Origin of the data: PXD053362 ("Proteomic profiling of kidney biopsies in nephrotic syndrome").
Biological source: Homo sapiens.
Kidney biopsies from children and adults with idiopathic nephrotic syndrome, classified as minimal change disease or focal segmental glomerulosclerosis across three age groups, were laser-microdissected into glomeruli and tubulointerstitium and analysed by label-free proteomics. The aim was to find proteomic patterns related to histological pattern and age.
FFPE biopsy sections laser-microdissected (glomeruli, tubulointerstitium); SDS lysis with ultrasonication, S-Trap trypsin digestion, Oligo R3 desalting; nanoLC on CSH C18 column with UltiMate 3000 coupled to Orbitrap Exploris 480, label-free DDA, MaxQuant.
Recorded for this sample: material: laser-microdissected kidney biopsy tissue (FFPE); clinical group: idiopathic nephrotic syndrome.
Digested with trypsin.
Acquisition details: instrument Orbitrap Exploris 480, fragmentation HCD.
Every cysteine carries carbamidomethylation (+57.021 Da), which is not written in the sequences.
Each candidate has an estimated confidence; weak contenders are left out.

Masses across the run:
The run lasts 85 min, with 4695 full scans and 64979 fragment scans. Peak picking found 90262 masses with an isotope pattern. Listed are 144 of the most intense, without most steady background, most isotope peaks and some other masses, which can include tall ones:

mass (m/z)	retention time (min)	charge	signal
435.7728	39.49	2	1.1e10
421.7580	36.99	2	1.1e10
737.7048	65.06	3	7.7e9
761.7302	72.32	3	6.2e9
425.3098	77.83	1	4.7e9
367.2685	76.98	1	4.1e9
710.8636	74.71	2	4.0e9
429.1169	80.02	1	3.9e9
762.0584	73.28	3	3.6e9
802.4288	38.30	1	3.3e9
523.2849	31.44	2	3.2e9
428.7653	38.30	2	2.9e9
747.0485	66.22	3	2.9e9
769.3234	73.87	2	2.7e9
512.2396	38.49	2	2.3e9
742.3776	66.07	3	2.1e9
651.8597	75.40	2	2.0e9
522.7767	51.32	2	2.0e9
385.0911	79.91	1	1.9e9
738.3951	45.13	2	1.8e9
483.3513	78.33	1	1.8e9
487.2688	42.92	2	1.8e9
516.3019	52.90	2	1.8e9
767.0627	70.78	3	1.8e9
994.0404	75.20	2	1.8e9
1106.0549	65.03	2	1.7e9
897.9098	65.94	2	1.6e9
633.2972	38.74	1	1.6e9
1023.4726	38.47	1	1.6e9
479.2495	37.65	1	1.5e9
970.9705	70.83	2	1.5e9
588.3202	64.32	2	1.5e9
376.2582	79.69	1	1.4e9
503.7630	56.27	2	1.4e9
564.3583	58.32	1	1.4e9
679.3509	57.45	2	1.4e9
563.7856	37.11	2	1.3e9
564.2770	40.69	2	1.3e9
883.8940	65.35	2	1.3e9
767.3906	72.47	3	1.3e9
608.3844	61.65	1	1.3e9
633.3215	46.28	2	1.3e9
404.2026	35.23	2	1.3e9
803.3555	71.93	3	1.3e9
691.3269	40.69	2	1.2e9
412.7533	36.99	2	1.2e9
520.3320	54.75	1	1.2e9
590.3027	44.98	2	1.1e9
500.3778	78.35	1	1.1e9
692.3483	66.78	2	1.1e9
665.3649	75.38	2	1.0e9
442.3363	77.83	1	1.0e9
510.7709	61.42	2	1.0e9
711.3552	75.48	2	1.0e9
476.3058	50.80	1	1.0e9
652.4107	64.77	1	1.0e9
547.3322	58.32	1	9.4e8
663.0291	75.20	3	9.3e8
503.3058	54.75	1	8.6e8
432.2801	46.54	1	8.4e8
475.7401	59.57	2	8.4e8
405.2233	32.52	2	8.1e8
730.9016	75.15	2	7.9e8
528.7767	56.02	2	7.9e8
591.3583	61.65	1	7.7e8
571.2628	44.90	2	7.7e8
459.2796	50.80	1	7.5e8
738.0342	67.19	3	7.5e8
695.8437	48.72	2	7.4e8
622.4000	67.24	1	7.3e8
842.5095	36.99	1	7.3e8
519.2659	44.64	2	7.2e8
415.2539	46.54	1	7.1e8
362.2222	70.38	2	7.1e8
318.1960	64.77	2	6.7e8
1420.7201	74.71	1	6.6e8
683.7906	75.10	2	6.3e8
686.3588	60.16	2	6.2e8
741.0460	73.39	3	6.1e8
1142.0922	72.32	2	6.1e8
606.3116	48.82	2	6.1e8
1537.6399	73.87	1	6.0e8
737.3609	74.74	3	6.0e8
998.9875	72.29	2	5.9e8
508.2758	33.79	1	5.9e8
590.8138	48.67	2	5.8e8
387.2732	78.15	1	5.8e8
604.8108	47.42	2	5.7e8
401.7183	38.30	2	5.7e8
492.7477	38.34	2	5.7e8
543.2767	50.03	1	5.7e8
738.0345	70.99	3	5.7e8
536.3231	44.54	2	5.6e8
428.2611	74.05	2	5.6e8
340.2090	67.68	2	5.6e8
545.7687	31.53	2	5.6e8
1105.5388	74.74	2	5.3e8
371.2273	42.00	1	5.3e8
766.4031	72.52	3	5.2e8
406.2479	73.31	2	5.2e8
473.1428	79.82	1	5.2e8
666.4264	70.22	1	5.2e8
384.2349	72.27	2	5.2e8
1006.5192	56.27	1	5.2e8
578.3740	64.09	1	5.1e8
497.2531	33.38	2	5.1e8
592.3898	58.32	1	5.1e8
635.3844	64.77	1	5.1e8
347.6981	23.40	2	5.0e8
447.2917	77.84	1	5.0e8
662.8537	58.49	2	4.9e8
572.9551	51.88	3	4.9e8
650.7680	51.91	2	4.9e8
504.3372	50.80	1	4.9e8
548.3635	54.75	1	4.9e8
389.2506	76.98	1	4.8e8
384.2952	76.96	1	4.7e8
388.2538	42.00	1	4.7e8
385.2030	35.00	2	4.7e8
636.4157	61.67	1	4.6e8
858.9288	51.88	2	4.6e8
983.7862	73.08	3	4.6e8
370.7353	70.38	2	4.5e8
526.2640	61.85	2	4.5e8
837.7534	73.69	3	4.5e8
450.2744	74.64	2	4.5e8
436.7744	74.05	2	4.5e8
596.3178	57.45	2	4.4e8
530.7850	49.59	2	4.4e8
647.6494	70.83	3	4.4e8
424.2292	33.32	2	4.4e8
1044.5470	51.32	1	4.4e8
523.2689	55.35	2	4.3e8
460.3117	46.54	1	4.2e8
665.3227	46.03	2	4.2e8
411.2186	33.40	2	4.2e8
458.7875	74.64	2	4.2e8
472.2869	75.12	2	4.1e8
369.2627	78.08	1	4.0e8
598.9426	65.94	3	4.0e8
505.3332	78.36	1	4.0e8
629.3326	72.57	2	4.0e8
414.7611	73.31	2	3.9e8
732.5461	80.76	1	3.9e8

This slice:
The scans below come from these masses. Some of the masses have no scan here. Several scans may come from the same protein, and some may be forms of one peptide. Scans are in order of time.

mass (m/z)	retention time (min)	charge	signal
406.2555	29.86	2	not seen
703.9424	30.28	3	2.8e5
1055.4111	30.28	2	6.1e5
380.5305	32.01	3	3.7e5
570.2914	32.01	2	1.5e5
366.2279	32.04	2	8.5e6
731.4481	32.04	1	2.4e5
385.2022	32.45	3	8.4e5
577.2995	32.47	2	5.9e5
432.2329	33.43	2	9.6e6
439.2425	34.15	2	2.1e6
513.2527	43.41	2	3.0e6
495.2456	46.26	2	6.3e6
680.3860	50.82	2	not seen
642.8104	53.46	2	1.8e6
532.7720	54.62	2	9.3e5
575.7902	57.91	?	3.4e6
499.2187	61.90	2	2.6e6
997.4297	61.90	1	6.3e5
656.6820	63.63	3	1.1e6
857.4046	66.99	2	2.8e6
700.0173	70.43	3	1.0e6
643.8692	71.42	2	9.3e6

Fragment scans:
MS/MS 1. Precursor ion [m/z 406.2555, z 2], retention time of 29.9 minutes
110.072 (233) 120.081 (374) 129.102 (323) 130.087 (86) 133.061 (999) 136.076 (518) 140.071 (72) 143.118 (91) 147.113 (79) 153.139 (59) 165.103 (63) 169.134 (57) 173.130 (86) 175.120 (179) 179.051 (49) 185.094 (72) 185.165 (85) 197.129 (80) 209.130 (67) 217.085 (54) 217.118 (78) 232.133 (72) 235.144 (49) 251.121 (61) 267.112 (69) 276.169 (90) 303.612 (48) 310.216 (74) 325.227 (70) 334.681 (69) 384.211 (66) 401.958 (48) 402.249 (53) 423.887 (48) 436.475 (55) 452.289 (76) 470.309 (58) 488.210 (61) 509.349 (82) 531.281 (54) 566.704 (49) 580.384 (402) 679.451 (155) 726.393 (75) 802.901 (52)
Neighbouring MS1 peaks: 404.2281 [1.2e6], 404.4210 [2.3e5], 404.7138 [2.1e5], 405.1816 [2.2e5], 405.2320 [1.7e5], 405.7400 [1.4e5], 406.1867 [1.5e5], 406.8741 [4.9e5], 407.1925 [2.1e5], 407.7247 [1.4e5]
Fragment annotation: 133.061 (y1) | 232.133 (y2) | 325.227 (b3) | 509.349 (b5) | 580.384 (b6) | 679.451 (b7) | 209.130 (b2-NH3) | 310.216 (internal PVI) | 452.289 (internal PVIAA)
Candidate: KPVIAAVN [95%]
Source protein: Enoyl-CoA hydratase, mitochondrial (ECHS1, P30084)

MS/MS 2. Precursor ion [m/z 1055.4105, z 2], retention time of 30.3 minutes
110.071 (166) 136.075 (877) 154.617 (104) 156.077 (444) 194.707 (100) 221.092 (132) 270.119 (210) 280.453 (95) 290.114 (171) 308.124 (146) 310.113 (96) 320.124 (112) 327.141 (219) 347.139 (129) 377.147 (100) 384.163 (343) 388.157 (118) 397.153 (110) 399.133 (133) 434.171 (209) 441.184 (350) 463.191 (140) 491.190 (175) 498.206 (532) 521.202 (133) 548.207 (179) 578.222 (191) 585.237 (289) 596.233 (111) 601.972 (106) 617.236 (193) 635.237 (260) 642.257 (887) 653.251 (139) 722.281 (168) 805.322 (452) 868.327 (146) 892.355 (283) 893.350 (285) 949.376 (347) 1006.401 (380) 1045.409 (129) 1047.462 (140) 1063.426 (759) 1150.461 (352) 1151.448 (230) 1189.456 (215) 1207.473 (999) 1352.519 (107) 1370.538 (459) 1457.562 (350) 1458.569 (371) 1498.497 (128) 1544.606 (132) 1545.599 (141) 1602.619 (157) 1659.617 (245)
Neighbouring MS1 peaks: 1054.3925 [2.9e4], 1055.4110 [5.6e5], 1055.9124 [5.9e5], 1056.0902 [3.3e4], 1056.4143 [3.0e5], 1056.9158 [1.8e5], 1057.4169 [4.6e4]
Fragment annotation: 156.077 (y1) | 270.119 (y3) | 327.141 (y4) | 384.163 (y5) | 441.184 (y6) | 498.206 (y7) | 585.237 (y8) | 642.257 (y9) | 805.322 (y10) | 892.355 (y11) | 949.376 (y12) | 1006.401 (y13) | 1063.426 (y14) | 1150.461 (y15) | 1207.473 (y16) | 1370.538 (y17) | 1457.562 (y18) | 1544.606 (y19) | 308.124 (b3) | 653.251 (b8) | 1045.409 (y14-H2O) | 1189.456 (y16-H2O) | 1352.519 (y17-H2O) | 290.114 (b3-H2O) | 347.139 (b4-H2O) | 434.171 (b5-H2O) | 491.190 (b6-H2O) | 548.207 (b7-H2O) | 635.237 (b8-H2O) | 722.281 (b9-H2O) | 221.092 (internal YG) | 110.071 (imm(H)) | 136.075 (imm(Y)) | 1458.569 (y18 isotope) | 1545.599 (y19 isotope)
Candidate: GSYGSGGSSYGSGGGSYGSGGGGGGH [98%]
Source protein: Keratin, type II cytoskeletal 1 (KRT1, P04264) (or a close relative), a common contaminant

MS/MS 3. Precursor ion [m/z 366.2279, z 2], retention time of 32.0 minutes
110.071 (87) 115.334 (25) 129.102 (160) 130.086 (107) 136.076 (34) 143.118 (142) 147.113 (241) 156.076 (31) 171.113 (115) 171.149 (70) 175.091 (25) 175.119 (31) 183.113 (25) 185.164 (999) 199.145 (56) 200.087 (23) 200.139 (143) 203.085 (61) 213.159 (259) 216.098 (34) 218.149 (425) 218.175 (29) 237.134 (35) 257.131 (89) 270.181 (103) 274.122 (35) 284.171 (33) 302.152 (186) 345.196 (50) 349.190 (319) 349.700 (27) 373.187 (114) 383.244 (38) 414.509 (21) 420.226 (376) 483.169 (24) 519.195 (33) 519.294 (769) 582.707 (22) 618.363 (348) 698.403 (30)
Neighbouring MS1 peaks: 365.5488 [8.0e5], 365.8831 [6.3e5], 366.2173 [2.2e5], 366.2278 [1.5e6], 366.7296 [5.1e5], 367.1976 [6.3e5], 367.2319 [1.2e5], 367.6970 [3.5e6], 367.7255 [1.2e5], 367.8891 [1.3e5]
Fragment annotation: 147.113 (y1) | 218.149 (y2) | 349.190 (y3) | 420.226 (y4) | 519.294 (y5) | 618.363 (y6) | 213.159 (b2) | 129.102 (y1-H2O) | 130.086 (y1-NH3) | 200.139 (y2-H2O) | 185.164 (a2) | 143.118 (internal VA-CO) | 171.113 (internal VA) | 171.149 (internal VV-CO) | 175.091 (internal AM-CO) | 199.145 (internal VV) | 203.085 (internal AM) | 270.181 (internal VVA) | 274.122 (internal AMA) | 302.152 (internal VAM) | 373.187 (internal VAMA)
Candidate: IVVAMAK [99%]
Source protein: Enoyl-CoA hydratase, mitochondrial (ECHS1, P30084)

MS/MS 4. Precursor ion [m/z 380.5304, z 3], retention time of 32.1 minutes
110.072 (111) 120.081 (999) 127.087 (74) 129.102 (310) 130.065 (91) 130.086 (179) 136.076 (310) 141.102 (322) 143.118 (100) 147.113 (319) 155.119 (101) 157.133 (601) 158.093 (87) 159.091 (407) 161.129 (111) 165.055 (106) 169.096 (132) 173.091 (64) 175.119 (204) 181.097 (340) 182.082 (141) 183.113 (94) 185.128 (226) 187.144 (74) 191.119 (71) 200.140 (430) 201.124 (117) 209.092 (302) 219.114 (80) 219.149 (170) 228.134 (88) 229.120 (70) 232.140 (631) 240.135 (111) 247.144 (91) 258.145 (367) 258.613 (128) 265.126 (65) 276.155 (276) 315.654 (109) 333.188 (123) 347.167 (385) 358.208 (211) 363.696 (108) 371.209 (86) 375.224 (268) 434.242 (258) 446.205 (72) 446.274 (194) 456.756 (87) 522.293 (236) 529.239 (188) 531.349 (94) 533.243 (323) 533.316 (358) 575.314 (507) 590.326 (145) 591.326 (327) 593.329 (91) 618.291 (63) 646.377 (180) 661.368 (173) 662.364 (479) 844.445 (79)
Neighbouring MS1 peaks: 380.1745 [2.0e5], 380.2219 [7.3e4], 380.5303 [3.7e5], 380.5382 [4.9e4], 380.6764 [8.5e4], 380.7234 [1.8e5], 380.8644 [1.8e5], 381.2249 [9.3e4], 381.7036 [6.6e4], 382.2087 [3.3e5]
Fragment annotation: 147.113 (y1) | 276.155 (y2) | 375.224 (y3) | 522.293 (y4) | 593.329 (y5) | 258.145 (b2) | 446.205 (b4) | 618.291 (b6) | 129.102 (y1-H2O) | 130.086 (y1-NH3) | 575.314 (y5-H2O) | 240.135 (b2-H2O) | 529.239 (b5-H2O) | 265.126 (b5-H2O^2+) | 120.081 (imm(F))
Candidate: KEGMTAFVEK [99%]
Source protein: Enoyl-CoA hydratase, mitochondrial (ECHS1, P30084)

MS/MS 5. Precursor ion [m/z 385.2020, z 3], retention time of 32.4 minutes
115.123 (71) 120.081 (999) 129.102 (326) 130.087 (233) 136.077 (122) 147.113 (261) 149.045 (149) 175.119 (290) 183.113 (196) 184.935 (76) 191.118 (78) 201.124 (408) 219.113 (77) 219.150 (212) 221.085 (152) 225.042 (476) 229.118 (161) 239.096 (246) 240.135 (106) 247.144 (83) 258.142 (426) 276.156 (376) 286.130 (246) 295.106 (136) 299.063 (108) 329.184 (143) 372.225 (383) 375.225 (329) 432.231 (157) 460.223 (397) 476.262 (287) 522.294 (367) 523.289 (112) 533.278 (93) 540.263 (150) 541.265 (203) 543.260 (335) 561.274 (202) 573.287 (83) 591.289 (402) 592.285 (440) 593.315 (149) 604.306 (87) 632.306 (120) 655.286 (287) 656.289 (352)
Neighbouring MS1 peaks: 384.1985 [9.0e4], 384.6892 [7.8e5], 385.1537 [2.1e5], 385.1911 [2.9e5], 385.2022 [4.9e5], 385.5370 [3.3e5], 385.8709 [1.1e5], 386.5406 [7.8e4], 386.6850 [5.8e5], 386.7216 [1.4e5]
Against scan 4, the neutral mass is about 14.01 Da heavier. Shared peaks include that scan's y1, y2, y3 and y4. Shifted by that mass: scan 4's b4 to 460.223, b6 to 632.306.
Fragment annotation: 147.113 (y1) | 276.156 (y2) | 375.225 (y3) | 522.294 (y4) | 329.184 (b3) | 460.223 (b4) | 561.274 (b5) | 632.306 (b6) | 129.102 (y1-H2O) | 130.087 (y1-NH3) | 258.142 (y2-H2O) | 543.260 (b5-H2O) | 432.231 (a4) | 533.278 (a5) | 120.081 (imm(F))
Candidate: KE(+14.02)GMTAFVEK [60%] / K(+14.02)EGMTAFVEK [30%]
These differ only in where the modification sits.
Source protein: Enoyl-CoA hydratase, mitochondrial (ECHS1, P30084)

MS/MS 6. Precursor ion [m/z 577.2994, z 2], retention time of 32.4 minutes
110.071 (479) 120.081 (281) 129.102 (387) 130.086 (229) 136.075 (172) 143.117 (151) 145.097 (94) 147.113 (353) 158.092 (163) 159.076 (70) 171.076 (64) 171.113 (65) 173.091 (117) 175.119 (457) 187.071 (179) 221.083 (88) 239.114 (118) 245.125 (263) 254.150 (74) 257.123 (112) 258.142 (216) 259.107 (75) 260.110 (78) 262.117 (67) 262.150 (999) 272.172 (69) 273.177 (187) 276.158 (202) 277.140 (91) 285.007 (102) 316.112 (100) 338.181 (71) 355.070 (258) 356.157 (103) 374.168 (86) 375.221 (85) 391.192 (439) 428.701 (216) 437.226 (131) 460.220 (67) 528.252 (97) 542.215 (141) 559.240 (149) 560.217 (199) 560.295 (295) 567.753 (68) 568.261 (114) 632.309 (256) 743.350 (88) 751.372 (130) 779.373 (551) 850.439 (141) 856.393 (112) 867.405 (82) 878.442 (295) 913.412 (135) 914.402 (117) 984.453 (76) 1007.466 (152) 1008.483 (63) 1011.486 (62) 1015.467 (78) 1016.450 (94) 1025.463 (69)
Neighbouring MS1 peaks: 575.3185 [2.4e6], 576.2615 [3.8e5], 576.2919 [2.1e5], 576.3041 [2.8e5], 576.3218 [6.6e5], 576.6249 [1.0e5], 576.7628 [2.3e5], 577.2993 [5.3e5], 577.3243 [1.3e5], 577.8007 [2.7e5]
Relative to scan 4, this peptide measures about 14.01 Da heavier. Shared peaks include scan 4's y1, y2 and y3. Shifted by that mass: scan 4's b4 to 460.220, b6 to 632.309.
Fragment annotation: 147.113 (y1) | 276.158 (y2) | 375.221 (y3) | 1011.486 (y9) | 460.220 (b4) | 632.309 (b6) | 779.373 (b7) | 878.442 (b8) | 129.102 (y1-H2O) | 130.086 (y1-NH3) | 258.142 (y2-H2O) | 254.150 (b2-H2O) | 120.081 (imm(F))
Candidate: K(+14.02)EGMTAFVEK [85%]
Source protein: Enoyl-CoA hydratase, mitochondrial (ECHS1, P30084)

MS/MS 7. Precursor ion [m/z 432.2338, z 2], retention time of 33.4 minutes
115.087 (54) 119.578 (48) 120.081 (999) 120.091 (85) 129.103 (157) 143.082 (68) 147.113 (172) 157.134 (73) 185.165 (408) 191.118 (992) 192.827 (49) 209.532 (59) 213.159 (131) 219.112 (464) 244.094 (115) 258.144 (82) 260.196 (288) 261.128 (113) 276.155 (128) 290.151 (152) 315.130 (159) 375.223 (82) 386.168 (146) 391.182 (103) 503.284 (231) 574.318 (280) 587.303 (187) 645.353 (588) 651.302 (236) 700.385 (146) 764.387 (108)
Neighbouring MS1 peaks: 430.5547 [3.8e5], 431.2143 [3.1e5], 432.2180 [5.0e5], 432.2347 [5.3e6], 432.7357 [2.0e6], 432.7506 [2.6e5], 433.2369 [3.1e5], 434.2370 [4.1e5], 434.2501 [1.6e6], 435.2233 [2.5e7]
Fragment annotation: 147.113 (y1) | 260.196 (y2) | 375.223 (y3) | 503.284 (y5) | 574.318 (y6) | 645.353 (y7) | 219.112 (b2) | 290.151 (b3) | 129.103 (y1-H2O) | 191.118 (a2) | 115.087 (internal AA-CO) | 143.082 (internal AA) | 244.094 (internal GAD) | 315.130 (internal AGAD) | 120.081 (imm(F))
Candidate: AFAAGADIK [99%]
Source protein: Enoyl-CoA hydratase, mitochondrial (ECHS1, P30084)

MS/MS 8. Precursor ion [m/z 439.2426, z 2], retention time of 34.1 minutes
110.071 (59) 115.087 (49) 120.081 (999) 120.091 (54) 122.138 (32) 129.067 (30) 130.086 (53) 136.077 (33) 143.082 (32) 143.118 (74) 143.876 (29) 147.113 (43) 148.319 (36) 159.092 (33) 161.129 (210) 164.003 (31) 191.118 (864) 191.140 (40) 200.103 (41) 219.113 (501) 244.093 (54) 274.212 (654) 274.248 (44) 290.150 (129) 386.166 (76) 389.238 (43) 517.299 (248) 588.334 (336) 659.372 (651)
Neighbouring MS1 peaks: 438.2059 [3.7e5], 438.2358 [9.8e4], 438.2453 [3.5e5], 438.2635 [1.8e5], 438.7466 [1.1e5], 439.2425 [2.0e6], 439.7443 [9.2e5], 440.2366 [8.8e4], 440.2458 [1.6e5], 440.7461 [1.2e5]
Fragment annotation: -
Candidate: no confident match

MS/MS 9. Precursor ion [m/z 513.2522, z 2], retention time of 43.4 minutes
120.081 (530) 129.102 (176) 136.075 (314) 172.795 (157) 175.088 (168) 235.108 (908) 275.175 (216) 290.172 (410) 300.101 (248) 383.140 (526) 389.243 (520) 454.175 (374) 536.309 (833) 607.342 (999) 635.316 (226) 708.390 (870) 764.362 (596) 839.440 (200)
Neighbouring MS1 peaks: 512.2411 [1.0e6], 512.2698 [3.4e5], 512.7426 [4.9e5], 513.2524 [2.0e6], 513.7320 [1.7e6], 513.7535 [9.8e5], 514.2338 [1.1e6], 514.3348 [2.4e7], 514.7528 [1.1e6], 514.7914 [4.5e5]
Fragment annotation: 290.172 (y2) | 389.243 (y3) | 536.309 (y4) | 607.342 (y5) | 708.390 (y6) | 839.440 (y7) | 129.102 (y1-H2O) | 300.101 (b3-H2O) | 120.081 (imm(F))
Candidate: EGMTAFVE(+14.02)K [90%]
Source protein: Enoyl-CoA hydratase, mitochondrial (ECHS1, P30084)

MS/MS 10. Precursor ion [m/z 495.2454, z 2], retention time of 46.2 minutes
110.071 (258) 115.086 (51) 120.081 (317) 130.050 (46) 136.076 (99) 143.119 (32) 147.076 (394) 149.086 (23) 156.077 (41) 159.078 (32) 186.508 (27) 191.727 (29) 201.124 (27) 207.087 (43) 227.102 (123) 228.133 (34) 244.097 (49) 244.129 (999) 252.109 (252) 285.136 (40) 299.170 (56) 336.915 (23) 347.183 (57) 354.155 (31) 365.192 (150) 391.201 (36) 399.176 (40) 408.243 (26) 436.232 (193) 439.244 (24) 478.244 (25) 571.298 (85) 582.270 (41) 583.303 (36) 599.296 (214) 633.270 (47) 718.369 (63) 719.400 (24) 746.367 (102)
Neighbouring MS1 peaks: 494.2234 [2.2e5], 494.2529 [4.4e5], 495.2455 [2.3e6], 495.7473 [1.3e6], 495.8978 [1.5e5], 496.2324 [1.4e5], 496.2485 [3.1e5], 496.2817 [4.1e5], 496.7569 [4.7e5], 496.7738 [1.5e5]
Fragment annotation: 147.076 (y1) | 244.129 (y2) | 391.201 (y3) | 252.109 (b2) | 365.192 (b3) | 436.232 (b4) | 599.296 (b5) | 746.367 (b6) | 130.050 (y1-NH3) | 227.102 (y2-NH3) | 347.183 (b3-H2O) | 582.270 (b5-NH3) | 571.298 (a5) | 718.369 (a6) | 228.133 (internal NI) | 299.170 (internal NIA) | 110.071 (imm(H)) | 120.081 (imm(F)) | 136.076 (imm(Y))
Candidate: HNIAYFPQ [99%]
Source protein: Isochorismatase domain-containing protein 2 (ISOC2, Q96AB3)

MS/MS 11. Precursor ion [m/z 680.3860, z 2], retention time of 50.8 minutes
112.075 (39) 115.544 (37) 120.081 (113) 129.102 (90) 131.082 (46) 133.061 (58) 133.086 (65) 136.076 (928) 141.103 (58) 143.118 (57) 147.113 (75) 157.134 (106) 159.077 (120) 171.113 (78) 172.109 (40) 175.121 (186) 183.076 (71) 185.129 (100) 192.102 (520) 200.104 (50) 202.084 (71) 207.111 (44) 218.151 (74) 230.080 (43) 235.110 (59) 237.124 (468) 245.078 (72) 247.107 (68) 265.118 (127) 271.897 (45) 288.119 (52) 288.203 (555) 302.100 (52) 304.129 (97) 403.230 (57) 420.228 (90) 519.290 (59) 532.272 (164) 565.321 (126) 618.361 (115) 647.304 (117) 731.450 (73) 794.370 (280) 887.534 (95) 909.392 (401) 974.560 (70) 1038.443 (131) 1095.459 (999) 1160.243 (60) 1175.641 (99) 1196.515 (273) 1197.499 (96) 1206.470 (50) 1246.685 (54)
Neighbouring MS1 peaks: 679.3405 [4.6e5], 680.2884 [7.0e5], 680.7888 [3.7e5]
Fragment annotation: 147.113 (y1) | 218.151 (y2) | 420.228 (y4) | 519.290 (y5) | 618.361 (y6) | 731.450 (y7) | 887.534 (y8) | 974.560 (y9) | 1175.641 (y11) | 1246.685 (y12) | 185.129 (b2) | 129.102 (y1-H2O) | 157.134 (a2)
Candidate: IASNSK(+27.99)IVVAMAK [40%]
Source protein: Enoyl-CoA hydratase, mitochondrial (ECHS1, P30084), if the peptide is right

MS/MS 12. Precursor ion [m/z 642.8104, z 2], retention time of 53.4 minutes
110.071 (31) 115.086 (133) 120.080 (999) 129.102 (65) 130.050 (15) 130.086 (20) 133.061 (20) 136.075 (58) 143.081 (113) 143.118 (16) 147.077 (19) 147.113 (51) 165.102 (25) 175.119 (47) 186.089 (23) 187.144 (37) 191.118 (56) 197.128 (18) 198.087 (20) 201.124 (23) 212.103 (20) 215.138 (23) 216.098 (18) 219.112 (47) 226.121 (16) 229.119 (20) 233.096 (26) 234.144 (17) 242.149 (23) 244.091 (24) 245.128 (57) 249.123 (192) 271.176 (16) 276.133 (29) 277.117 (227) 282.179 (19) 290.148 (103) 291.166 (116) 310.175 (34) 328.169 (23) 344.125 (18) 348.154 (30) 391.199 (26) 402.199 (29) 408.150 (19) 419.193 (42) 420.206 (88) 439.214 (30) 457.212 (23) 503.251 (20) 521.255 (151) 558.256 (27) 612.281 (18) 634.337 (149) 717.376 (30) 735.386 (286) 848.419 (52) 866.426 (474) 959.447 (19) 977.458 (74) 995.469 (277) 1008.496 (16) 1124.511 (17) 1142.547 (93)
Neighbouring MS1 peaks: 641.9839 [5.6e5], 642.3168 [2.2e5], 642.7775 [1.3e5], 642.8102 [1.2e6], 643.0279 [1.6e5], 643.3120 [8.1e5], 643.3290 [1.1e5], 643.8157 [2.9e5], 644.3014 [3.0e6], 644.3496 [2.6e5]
Fragment annotation: 147.113 (y1) | 234.144 (y2) | 291.166 (y3) | 420.206 (y4) | 521.255 (y5) | 634.337 (y6) | 735.386 (y7) | 866.426 (y8) | 995.469 (y9) | 1142.547 (y10) | 143.081 (b2) | 290.148 (b3) | 419.193 (b4) | 129.102 (y1-H2O) | 130.086 (y1-NH3) | 402.199 (y4-H2O) | 503.251 (y5-H2O) | 717.376 (y7-H2O) | 848.419 (y8-H2O) | 977.458 (y9-H2O) | 115.086 (a2) | 391.199 (a4) | 187.144 (internal TL-CO) | 191.118 (internal AF-CO) | 197.128 (internal TL-H2O) | 215.138 (internal TL) | 219.112 (internal AF) | 233.096 (internal MT) | 249.123 (internal FE-CO) | 277.117 (internal FE) | 348.154 (internal AFE) | 120.080 (imm(F))
Candidate: AAFEMTLTEGSK [99%]
Source protein: Enoyl-CoA hydratase, mitochondrial (ECHS1, P30084)

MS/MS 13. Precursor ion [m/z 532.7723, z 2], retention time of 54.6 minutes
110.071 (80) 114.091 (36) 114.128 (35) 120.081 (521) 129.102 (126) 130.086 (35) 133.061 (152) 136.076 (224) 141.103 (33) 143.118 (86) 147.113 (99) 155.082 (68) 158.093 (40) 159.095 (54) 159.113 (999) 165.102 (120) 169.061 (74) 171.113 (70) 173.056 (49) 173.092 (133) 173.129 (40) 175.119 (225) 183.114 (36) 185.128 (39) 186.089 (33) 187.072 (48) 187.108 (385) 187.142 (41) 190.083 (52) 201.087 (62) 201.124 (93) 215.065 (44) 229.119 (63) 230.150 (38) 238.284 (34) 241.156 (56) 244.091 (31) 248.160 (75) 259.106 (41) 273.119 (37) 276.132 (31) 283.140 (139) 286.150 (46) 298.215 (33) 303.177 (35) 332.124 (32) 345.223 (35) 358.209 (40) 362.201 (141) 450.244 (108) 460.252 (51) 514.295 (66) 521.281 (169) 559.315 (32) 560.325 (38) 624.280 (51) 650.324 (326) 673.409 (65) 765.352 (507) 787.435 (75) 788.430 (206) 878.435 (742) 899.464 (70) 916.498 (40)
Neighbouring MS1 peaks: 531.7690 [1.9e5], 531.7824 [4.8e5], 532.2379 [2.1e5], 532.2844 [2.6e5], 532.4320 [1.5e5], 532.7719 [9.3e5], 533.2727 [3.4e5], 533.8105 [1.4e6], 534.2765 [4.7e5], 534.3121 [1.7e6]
Fragment annotation: 175.119 (y1) | 303.177 (y2) | 450.244 (y3) | 521.281 (y4) | 650.324 (y5) | 765.352 (y6) | 878.435 (y7) | 187.108 (b2) | 158.093 (y1-NH3) | 286.150 (y2-NH3) | 159.113 (a2) | 173.092 (internal EA-CO) | 201.087 (internal EA) | 201.124 (internal LD-CO) | 229.119 (internal LD) | 276.132 (internal FQ) | 120.081 (imm(F))
Candidate: SVLDEAFQR [99%]
Source protein: Beta-hexosaminidase subunit alpha (HEXA, P06865)

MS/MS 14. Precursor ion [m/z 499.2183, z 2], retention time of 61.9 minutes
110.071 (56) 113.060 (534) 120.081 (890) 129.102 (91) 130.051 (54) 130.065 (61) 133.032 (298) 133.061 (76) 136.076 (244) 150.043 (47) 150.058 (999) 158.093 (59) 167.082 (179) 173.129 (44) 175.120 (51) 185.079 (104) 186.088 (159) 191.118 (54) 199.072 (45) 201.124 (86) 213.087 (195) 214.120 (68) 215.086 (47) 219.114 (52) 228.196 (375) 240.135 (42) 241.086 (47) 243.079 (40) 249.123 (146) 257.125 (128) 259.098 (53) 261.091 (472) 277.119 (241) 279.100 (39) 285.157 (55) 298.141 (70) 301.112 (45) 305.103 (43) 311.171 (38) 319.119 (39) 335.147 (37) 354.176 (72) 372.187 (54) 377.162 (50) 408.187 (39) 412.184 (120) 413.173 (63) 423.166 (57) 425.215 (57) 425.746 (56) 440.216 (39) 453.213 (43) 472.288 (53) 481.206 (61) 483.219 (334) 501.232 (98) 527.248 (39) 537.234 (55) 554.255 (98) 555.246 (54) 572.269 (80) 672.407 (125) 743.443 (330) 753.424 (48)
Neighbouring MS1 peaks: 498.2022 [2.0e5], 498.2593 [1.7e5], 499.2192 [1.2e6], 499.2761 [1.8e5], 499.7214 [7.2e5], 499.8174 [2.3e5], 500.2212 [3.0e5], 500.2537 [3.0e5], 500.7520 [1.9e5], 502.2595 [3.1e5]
Fragment annotation: 150.058 (y1) | 279.100 (y2) | 501.232 (b5) | 572.269 (b6) | 261.091 (y2-H2O) | 199.072 (b2-H2O) | 298.141 (b3-H2O) | 412.184 (b4-H2O) | 413.173 (b4-NH3) | 483.219 (b5-H2O) | 554.255 (b6-H2O) | 555.246 (b6-NH3) | 257.125 (internal NAA) | 285.157 (internal VNA) | 372.187 (internal SVNA) | 120.081 (imm(F))
Candidate: ESVNAAFEM [99%]
Source protein: Enoyl-CoA hydratase, mitochondrial (ECHS1, P30084)

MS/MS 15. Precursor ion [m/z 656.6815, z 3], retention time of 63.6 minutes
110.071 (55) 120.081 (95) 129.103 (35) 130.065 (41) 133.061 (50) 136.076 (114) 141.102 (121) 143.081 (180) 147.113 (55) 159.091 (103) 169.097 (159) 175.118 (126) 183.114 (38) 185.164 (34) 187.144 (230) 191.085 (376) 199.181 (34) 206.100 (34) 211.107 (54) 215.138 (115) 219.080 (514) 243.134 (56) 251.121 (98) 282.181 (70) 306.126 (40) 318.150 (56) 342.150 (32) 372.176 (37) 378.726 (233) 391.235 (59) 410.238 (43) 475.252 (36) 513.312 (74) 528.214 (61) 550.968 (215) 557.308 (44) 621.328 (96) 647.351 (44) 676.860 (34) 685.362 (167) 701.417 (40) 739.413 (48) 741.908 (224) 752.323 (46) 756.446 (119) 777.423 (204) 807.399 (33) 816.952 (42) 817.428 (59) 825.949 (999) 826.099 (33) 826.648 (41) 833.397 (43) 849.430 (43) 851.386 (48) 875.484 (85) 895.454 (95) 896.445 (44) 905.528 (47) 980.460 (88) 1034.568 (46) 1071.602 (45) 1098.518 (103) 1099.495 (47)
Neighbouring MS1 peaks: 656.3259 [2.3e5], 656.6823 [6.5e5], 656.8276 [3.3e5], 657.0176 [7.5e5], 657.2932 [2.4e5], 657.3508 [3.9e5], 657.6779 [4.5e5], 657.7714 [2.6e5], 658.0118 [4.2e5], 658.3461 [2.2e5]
Fragment annotation: 175.118 (y1) | 513.312 (y4) | 756.446 (y6) | 378.726 (y6^2+) | 557.308 (y9^2+) | 621.328 (y10^2+) | 685.362 (y11^2+) | 741.908 (y12^2+) | 777.423 (y13^2+) | 825.949 (y14^2+) | 550.968 (y14^3+) | 875.484 (y15^2+) | 219.080 (b2) | 318.150 (b3) | 739.413 (y6-NH3) | 816.952 (y14-H2O^2+) | 817.428 (y14-NH3^2+) | 191.085 (a2) | 141.102 (internal PA-CO) | 169.097 (internal PA) | 215.138 (internal EL-CO) | 243.134 (internal EL) | 282.181 (internal PAL) | 410.238 (internal PALQ)
Candidate: SMVPALQQELDSRPQLR [99%]
Source protein: Isochorismatase domain-containing protein 2 (ISOC2, Q96AB3)

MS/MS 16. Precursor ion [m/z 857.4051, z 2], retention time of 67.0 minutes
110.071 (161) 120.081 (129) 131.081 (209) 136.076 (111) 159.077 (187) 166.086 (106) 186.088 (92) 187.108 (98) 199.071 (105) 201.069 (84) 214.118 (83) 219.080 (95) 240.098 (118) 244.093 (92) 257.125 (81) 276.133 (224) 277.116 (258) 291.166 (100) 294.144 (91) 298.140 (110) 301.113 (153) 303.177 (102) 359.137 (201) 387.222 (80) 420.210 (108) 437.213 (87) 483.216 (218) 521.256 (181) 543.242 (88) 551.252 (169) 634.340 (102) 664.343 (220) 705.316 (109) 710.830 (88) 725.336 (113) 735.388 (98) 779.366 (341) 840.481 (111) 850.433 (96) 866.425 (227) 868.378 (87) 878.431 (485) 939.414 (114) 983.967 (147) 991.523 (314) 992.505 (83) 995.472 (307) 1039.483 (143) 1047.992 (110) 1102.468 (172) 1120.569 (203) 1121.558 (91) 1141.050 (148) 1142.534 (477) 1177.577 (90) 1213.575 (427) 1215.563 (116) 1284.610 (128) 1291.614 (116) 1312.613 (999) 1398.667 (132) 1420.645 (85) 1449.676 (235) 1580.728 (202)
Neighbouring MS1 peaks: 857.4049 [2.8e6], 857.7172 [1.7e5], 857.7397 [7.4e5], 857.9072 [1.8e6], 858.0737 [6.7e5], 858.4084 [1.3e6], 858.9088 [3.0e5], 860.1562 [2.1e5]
Relative to scan 12, the neutral mass is about 429.19 Da heavier. Shared peaks include that scan's y3, y4, y5, y6, y7, y8, y9 and y10.
Fragment annotation: 291.166 (y3) | 420.210 (y4) | 521.256 (y5) | 634.340 (y6) | 735.388 (y7) | 866.425 (y8) | 995.472 (y9) | 1142.534 (y10) | 1213.575 (y11) | 1284.610 (y12) | 1398.667 (y13) | 199.071 (b2-H2O) | 298.140 (b3-H2O) | 483.216 (b5-H2O) | 257.125 (internal NAA) | 120.081 (imm(F))
Candidate: ESVNAAFEMTLTEGSK [99%]
Source protein: Enoyl-CoA hydratase, mitochondrial (ECHS1, P30084)

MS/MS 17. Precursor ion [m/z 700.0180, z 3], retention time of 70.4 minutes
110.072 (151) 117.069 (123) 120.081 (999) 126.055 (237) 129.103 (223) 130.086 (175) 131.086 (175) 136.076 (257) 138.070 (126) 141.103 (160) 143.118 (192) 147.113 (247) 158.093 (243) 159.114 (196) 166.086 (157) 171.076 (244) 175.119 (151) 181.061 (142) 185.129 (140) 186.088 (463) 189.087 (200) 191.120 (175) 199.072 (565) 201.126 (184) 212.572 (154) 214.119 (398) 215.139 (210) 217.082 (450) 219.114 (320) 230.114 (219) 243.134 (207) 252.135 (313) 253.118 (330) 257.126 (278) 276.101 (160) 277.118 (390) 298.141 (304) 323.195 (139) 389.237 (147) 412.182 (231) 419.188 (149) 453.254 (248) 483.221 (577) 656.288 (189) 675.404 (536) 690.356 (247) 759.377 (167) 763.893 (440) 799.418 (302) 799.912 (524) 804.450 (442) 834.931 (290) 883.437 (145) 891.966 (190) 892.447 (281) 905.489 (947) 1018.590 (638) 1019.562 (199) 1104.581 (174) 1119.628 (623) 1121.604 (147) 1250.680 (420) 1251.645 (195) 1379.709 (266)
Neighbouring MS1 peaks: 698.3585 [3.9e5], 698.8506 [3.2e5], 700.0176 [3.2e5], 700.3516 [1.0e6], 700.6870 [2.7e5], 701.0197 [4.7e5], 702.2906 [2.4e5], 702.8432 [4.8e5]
Compared with scan 16, the neutral mass is about 384.24 Da heavier. Moved by the same mass: that scan's y3 to 675.404 (y6 here), y4 to 804.450 (y7 here), y5 to 905.489 (y8 here), y6 to 1018.590 (y9 here), y7 to 1119.628 (y10 here).
Fragment annotation: 147.113 (y1) | 389.237 (y3) | 675.404 (y6) | 804.450 (y7) | 905.489 (y8) | 453.254 (y8^2+) | 1018.590 (y9) | 1119.628 (y10) | 1250.680 (y11) | 1379.709 (y12) | 690.356 (y12^2+) | 763.893 (y13^2+) | 799.418 (y14^2+) | 834.931 (y15^2+) | 891.966 (y16^2+) | 217.082 (b2) | 129.103 (y1-H2O) | 130.086 (y1-NH3) | 883.437 (y16-NH3^2+) | 199.072 (b2-H2O) | 298.141 (b3-H2O) | 412.182 (b4-H2O) | 483.221 (b5-H2O) | 189.087 (a2) | 158.093 (internal NA-CO) | 186.088 (internal NA) | 191.120 (internal AF-CO) | 214.119 (internal VN) | 215.139 (internal TL) | 219.114 (internal AF) | 243.134 (internal LE) | 257.126 (internal NAA) | 277.118 (internal FE) | 120.081 (imm(F)) | 799.912 (y14^2+ isotope)
Candidate: ESVNAAFEMTLTEGSK(+14.02)LEK [75%] / ESVNAAFEMTLTEGSKLE(+14.02)K [10%]
These differ only in where the modification sits.
Source protein: Enoyl-CoA hydratase, mitochondrial (ECHS1, P30084)

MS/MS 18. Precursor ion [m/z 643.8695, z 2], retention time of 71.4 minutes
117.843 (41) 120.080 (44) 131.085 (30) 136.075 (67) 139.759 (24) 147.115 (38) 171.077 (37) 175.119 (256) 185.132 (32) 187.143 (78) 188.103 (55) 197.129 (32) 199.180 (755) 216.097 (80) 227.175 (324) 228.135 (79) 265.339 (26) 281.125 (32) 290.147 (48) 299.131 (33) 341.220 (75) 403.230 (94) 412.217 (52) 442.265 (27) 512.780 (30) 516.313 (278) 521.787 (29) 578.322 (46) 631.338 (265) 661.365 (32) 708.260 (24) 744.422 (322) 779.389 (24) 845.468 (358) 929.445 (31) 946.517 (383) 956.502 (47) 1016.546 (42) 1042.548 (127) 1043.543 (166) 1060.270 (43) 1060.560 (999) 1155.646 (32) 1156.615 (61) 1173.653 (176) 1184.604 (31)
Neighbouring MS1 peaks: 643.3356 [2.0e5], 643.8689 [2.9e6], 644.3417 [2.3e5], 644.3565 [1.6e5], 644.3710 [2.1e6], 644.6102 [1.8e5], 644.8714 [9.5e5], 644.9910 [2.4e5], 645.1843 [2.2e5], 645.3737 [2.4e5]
Fragment annotation: 175.119 (y1) | 290.147 (y2) | 403.230 (y3) | 516.313 (y4) | 631.338 (y5) | 744.422 (y6) | 845.468 (y7) | 946.517 (y8) | 1060.560 (y9) | 1173.653 (y10) | 227.175 (b2) | 341.220 (b3) | 442.265 (b4) | 1042.548 (y9-H2O) | 1043.543 (y9-NH3) | 1155.646 (y10-H2O) | 1156.615 (y10-NH3) | 578.322 (y10-H2O^2+) | 199.180 (a2) | 188.103 (internal NT-CO) | 216.097 (internal NT) | 228.135 (internal LN)
Candidate: ILNTTLDLLDR [99%]
Source protein: Isochorismatase domain-containing protein 2 (ISOC2, Q96AB3)

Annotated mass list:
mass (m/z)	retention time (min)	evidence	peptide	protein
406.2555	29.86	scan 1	KPVIAAVN	ECHS1
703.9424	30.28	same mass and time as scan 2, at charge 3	GSYGSGGSSYGSGGGSYGSGGGGGGH	KRT1 (or a close relative), a contaminant
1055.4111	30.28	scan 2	GSYGSGGSSYGSGGGSYGSGGGGGGH	KRT1 (or a close relative), a contaminant
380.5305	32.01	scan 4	KEGMTAFVEK	ECHS1
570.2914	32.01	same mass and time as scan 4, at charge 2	KEGMTAFVEK	ECHS1
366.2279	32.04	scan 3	IVVAMAK	ECHS1
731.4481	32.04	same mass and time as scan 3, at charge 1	IVVAMAK	ECHS1
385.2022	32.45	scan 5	KE(+14.02)GMTAFVEK (site uncertain)	ECHS1
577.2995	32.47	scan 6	K(+14.02)EGMTAFVEK	ECHS1
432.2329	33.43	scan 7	AFAAGADIK	ECHS1
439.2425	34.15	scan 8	unlabelled	-
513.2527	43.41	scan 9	EGMTAFVE(+14.02)K	ECHS1
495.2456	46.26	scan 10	HNIAYFPQ	ISOC2
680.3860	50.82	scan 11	IASNSK(+27.99)IVVAMAK (only a guess)	ECHS1, if the peptide is right
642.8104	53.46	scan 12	AAFEMTLTEGSK	ECHS1
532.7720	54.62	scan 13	SVLDEAFQR	HEXA
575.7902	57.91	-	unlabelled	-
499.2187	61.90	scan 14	ESVNAAFEM	ECHS1
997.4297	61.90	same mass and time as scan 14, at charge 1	ESVNAAFEM	ECHS1
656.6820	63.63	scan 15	SMVPALQQELDSRPQLR	ISOC2
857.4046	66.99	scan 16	ESVNAAFEMTLTEGSK	ECHS1
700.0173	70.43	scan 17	ESVNAAFEMTLTEGSK(+14.02)LEK (site uncertain)	ECHS1
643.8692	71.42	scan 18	ILNTTLDLLDR	ISOC2

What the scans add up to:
- Scans 1, 3, 4, 5, 6, 7, 9, 12, 14, 16 and 17: 9 peptides of Enoyl-CoA hydratase, mitochondrial (ECHS1, P30084). These scans cover residues 93-101, 128-135, 235-260 and 273-282 of its 290 residues. Scan 11 may belong here too.
- Scans 10, 15 and 18: 3 peptides of Isochorismatase domain-containing protein 2 (ISOC2, Q96AB3). These scans cover residues 29-36, 86-102 and 115-125 of its 205 residues.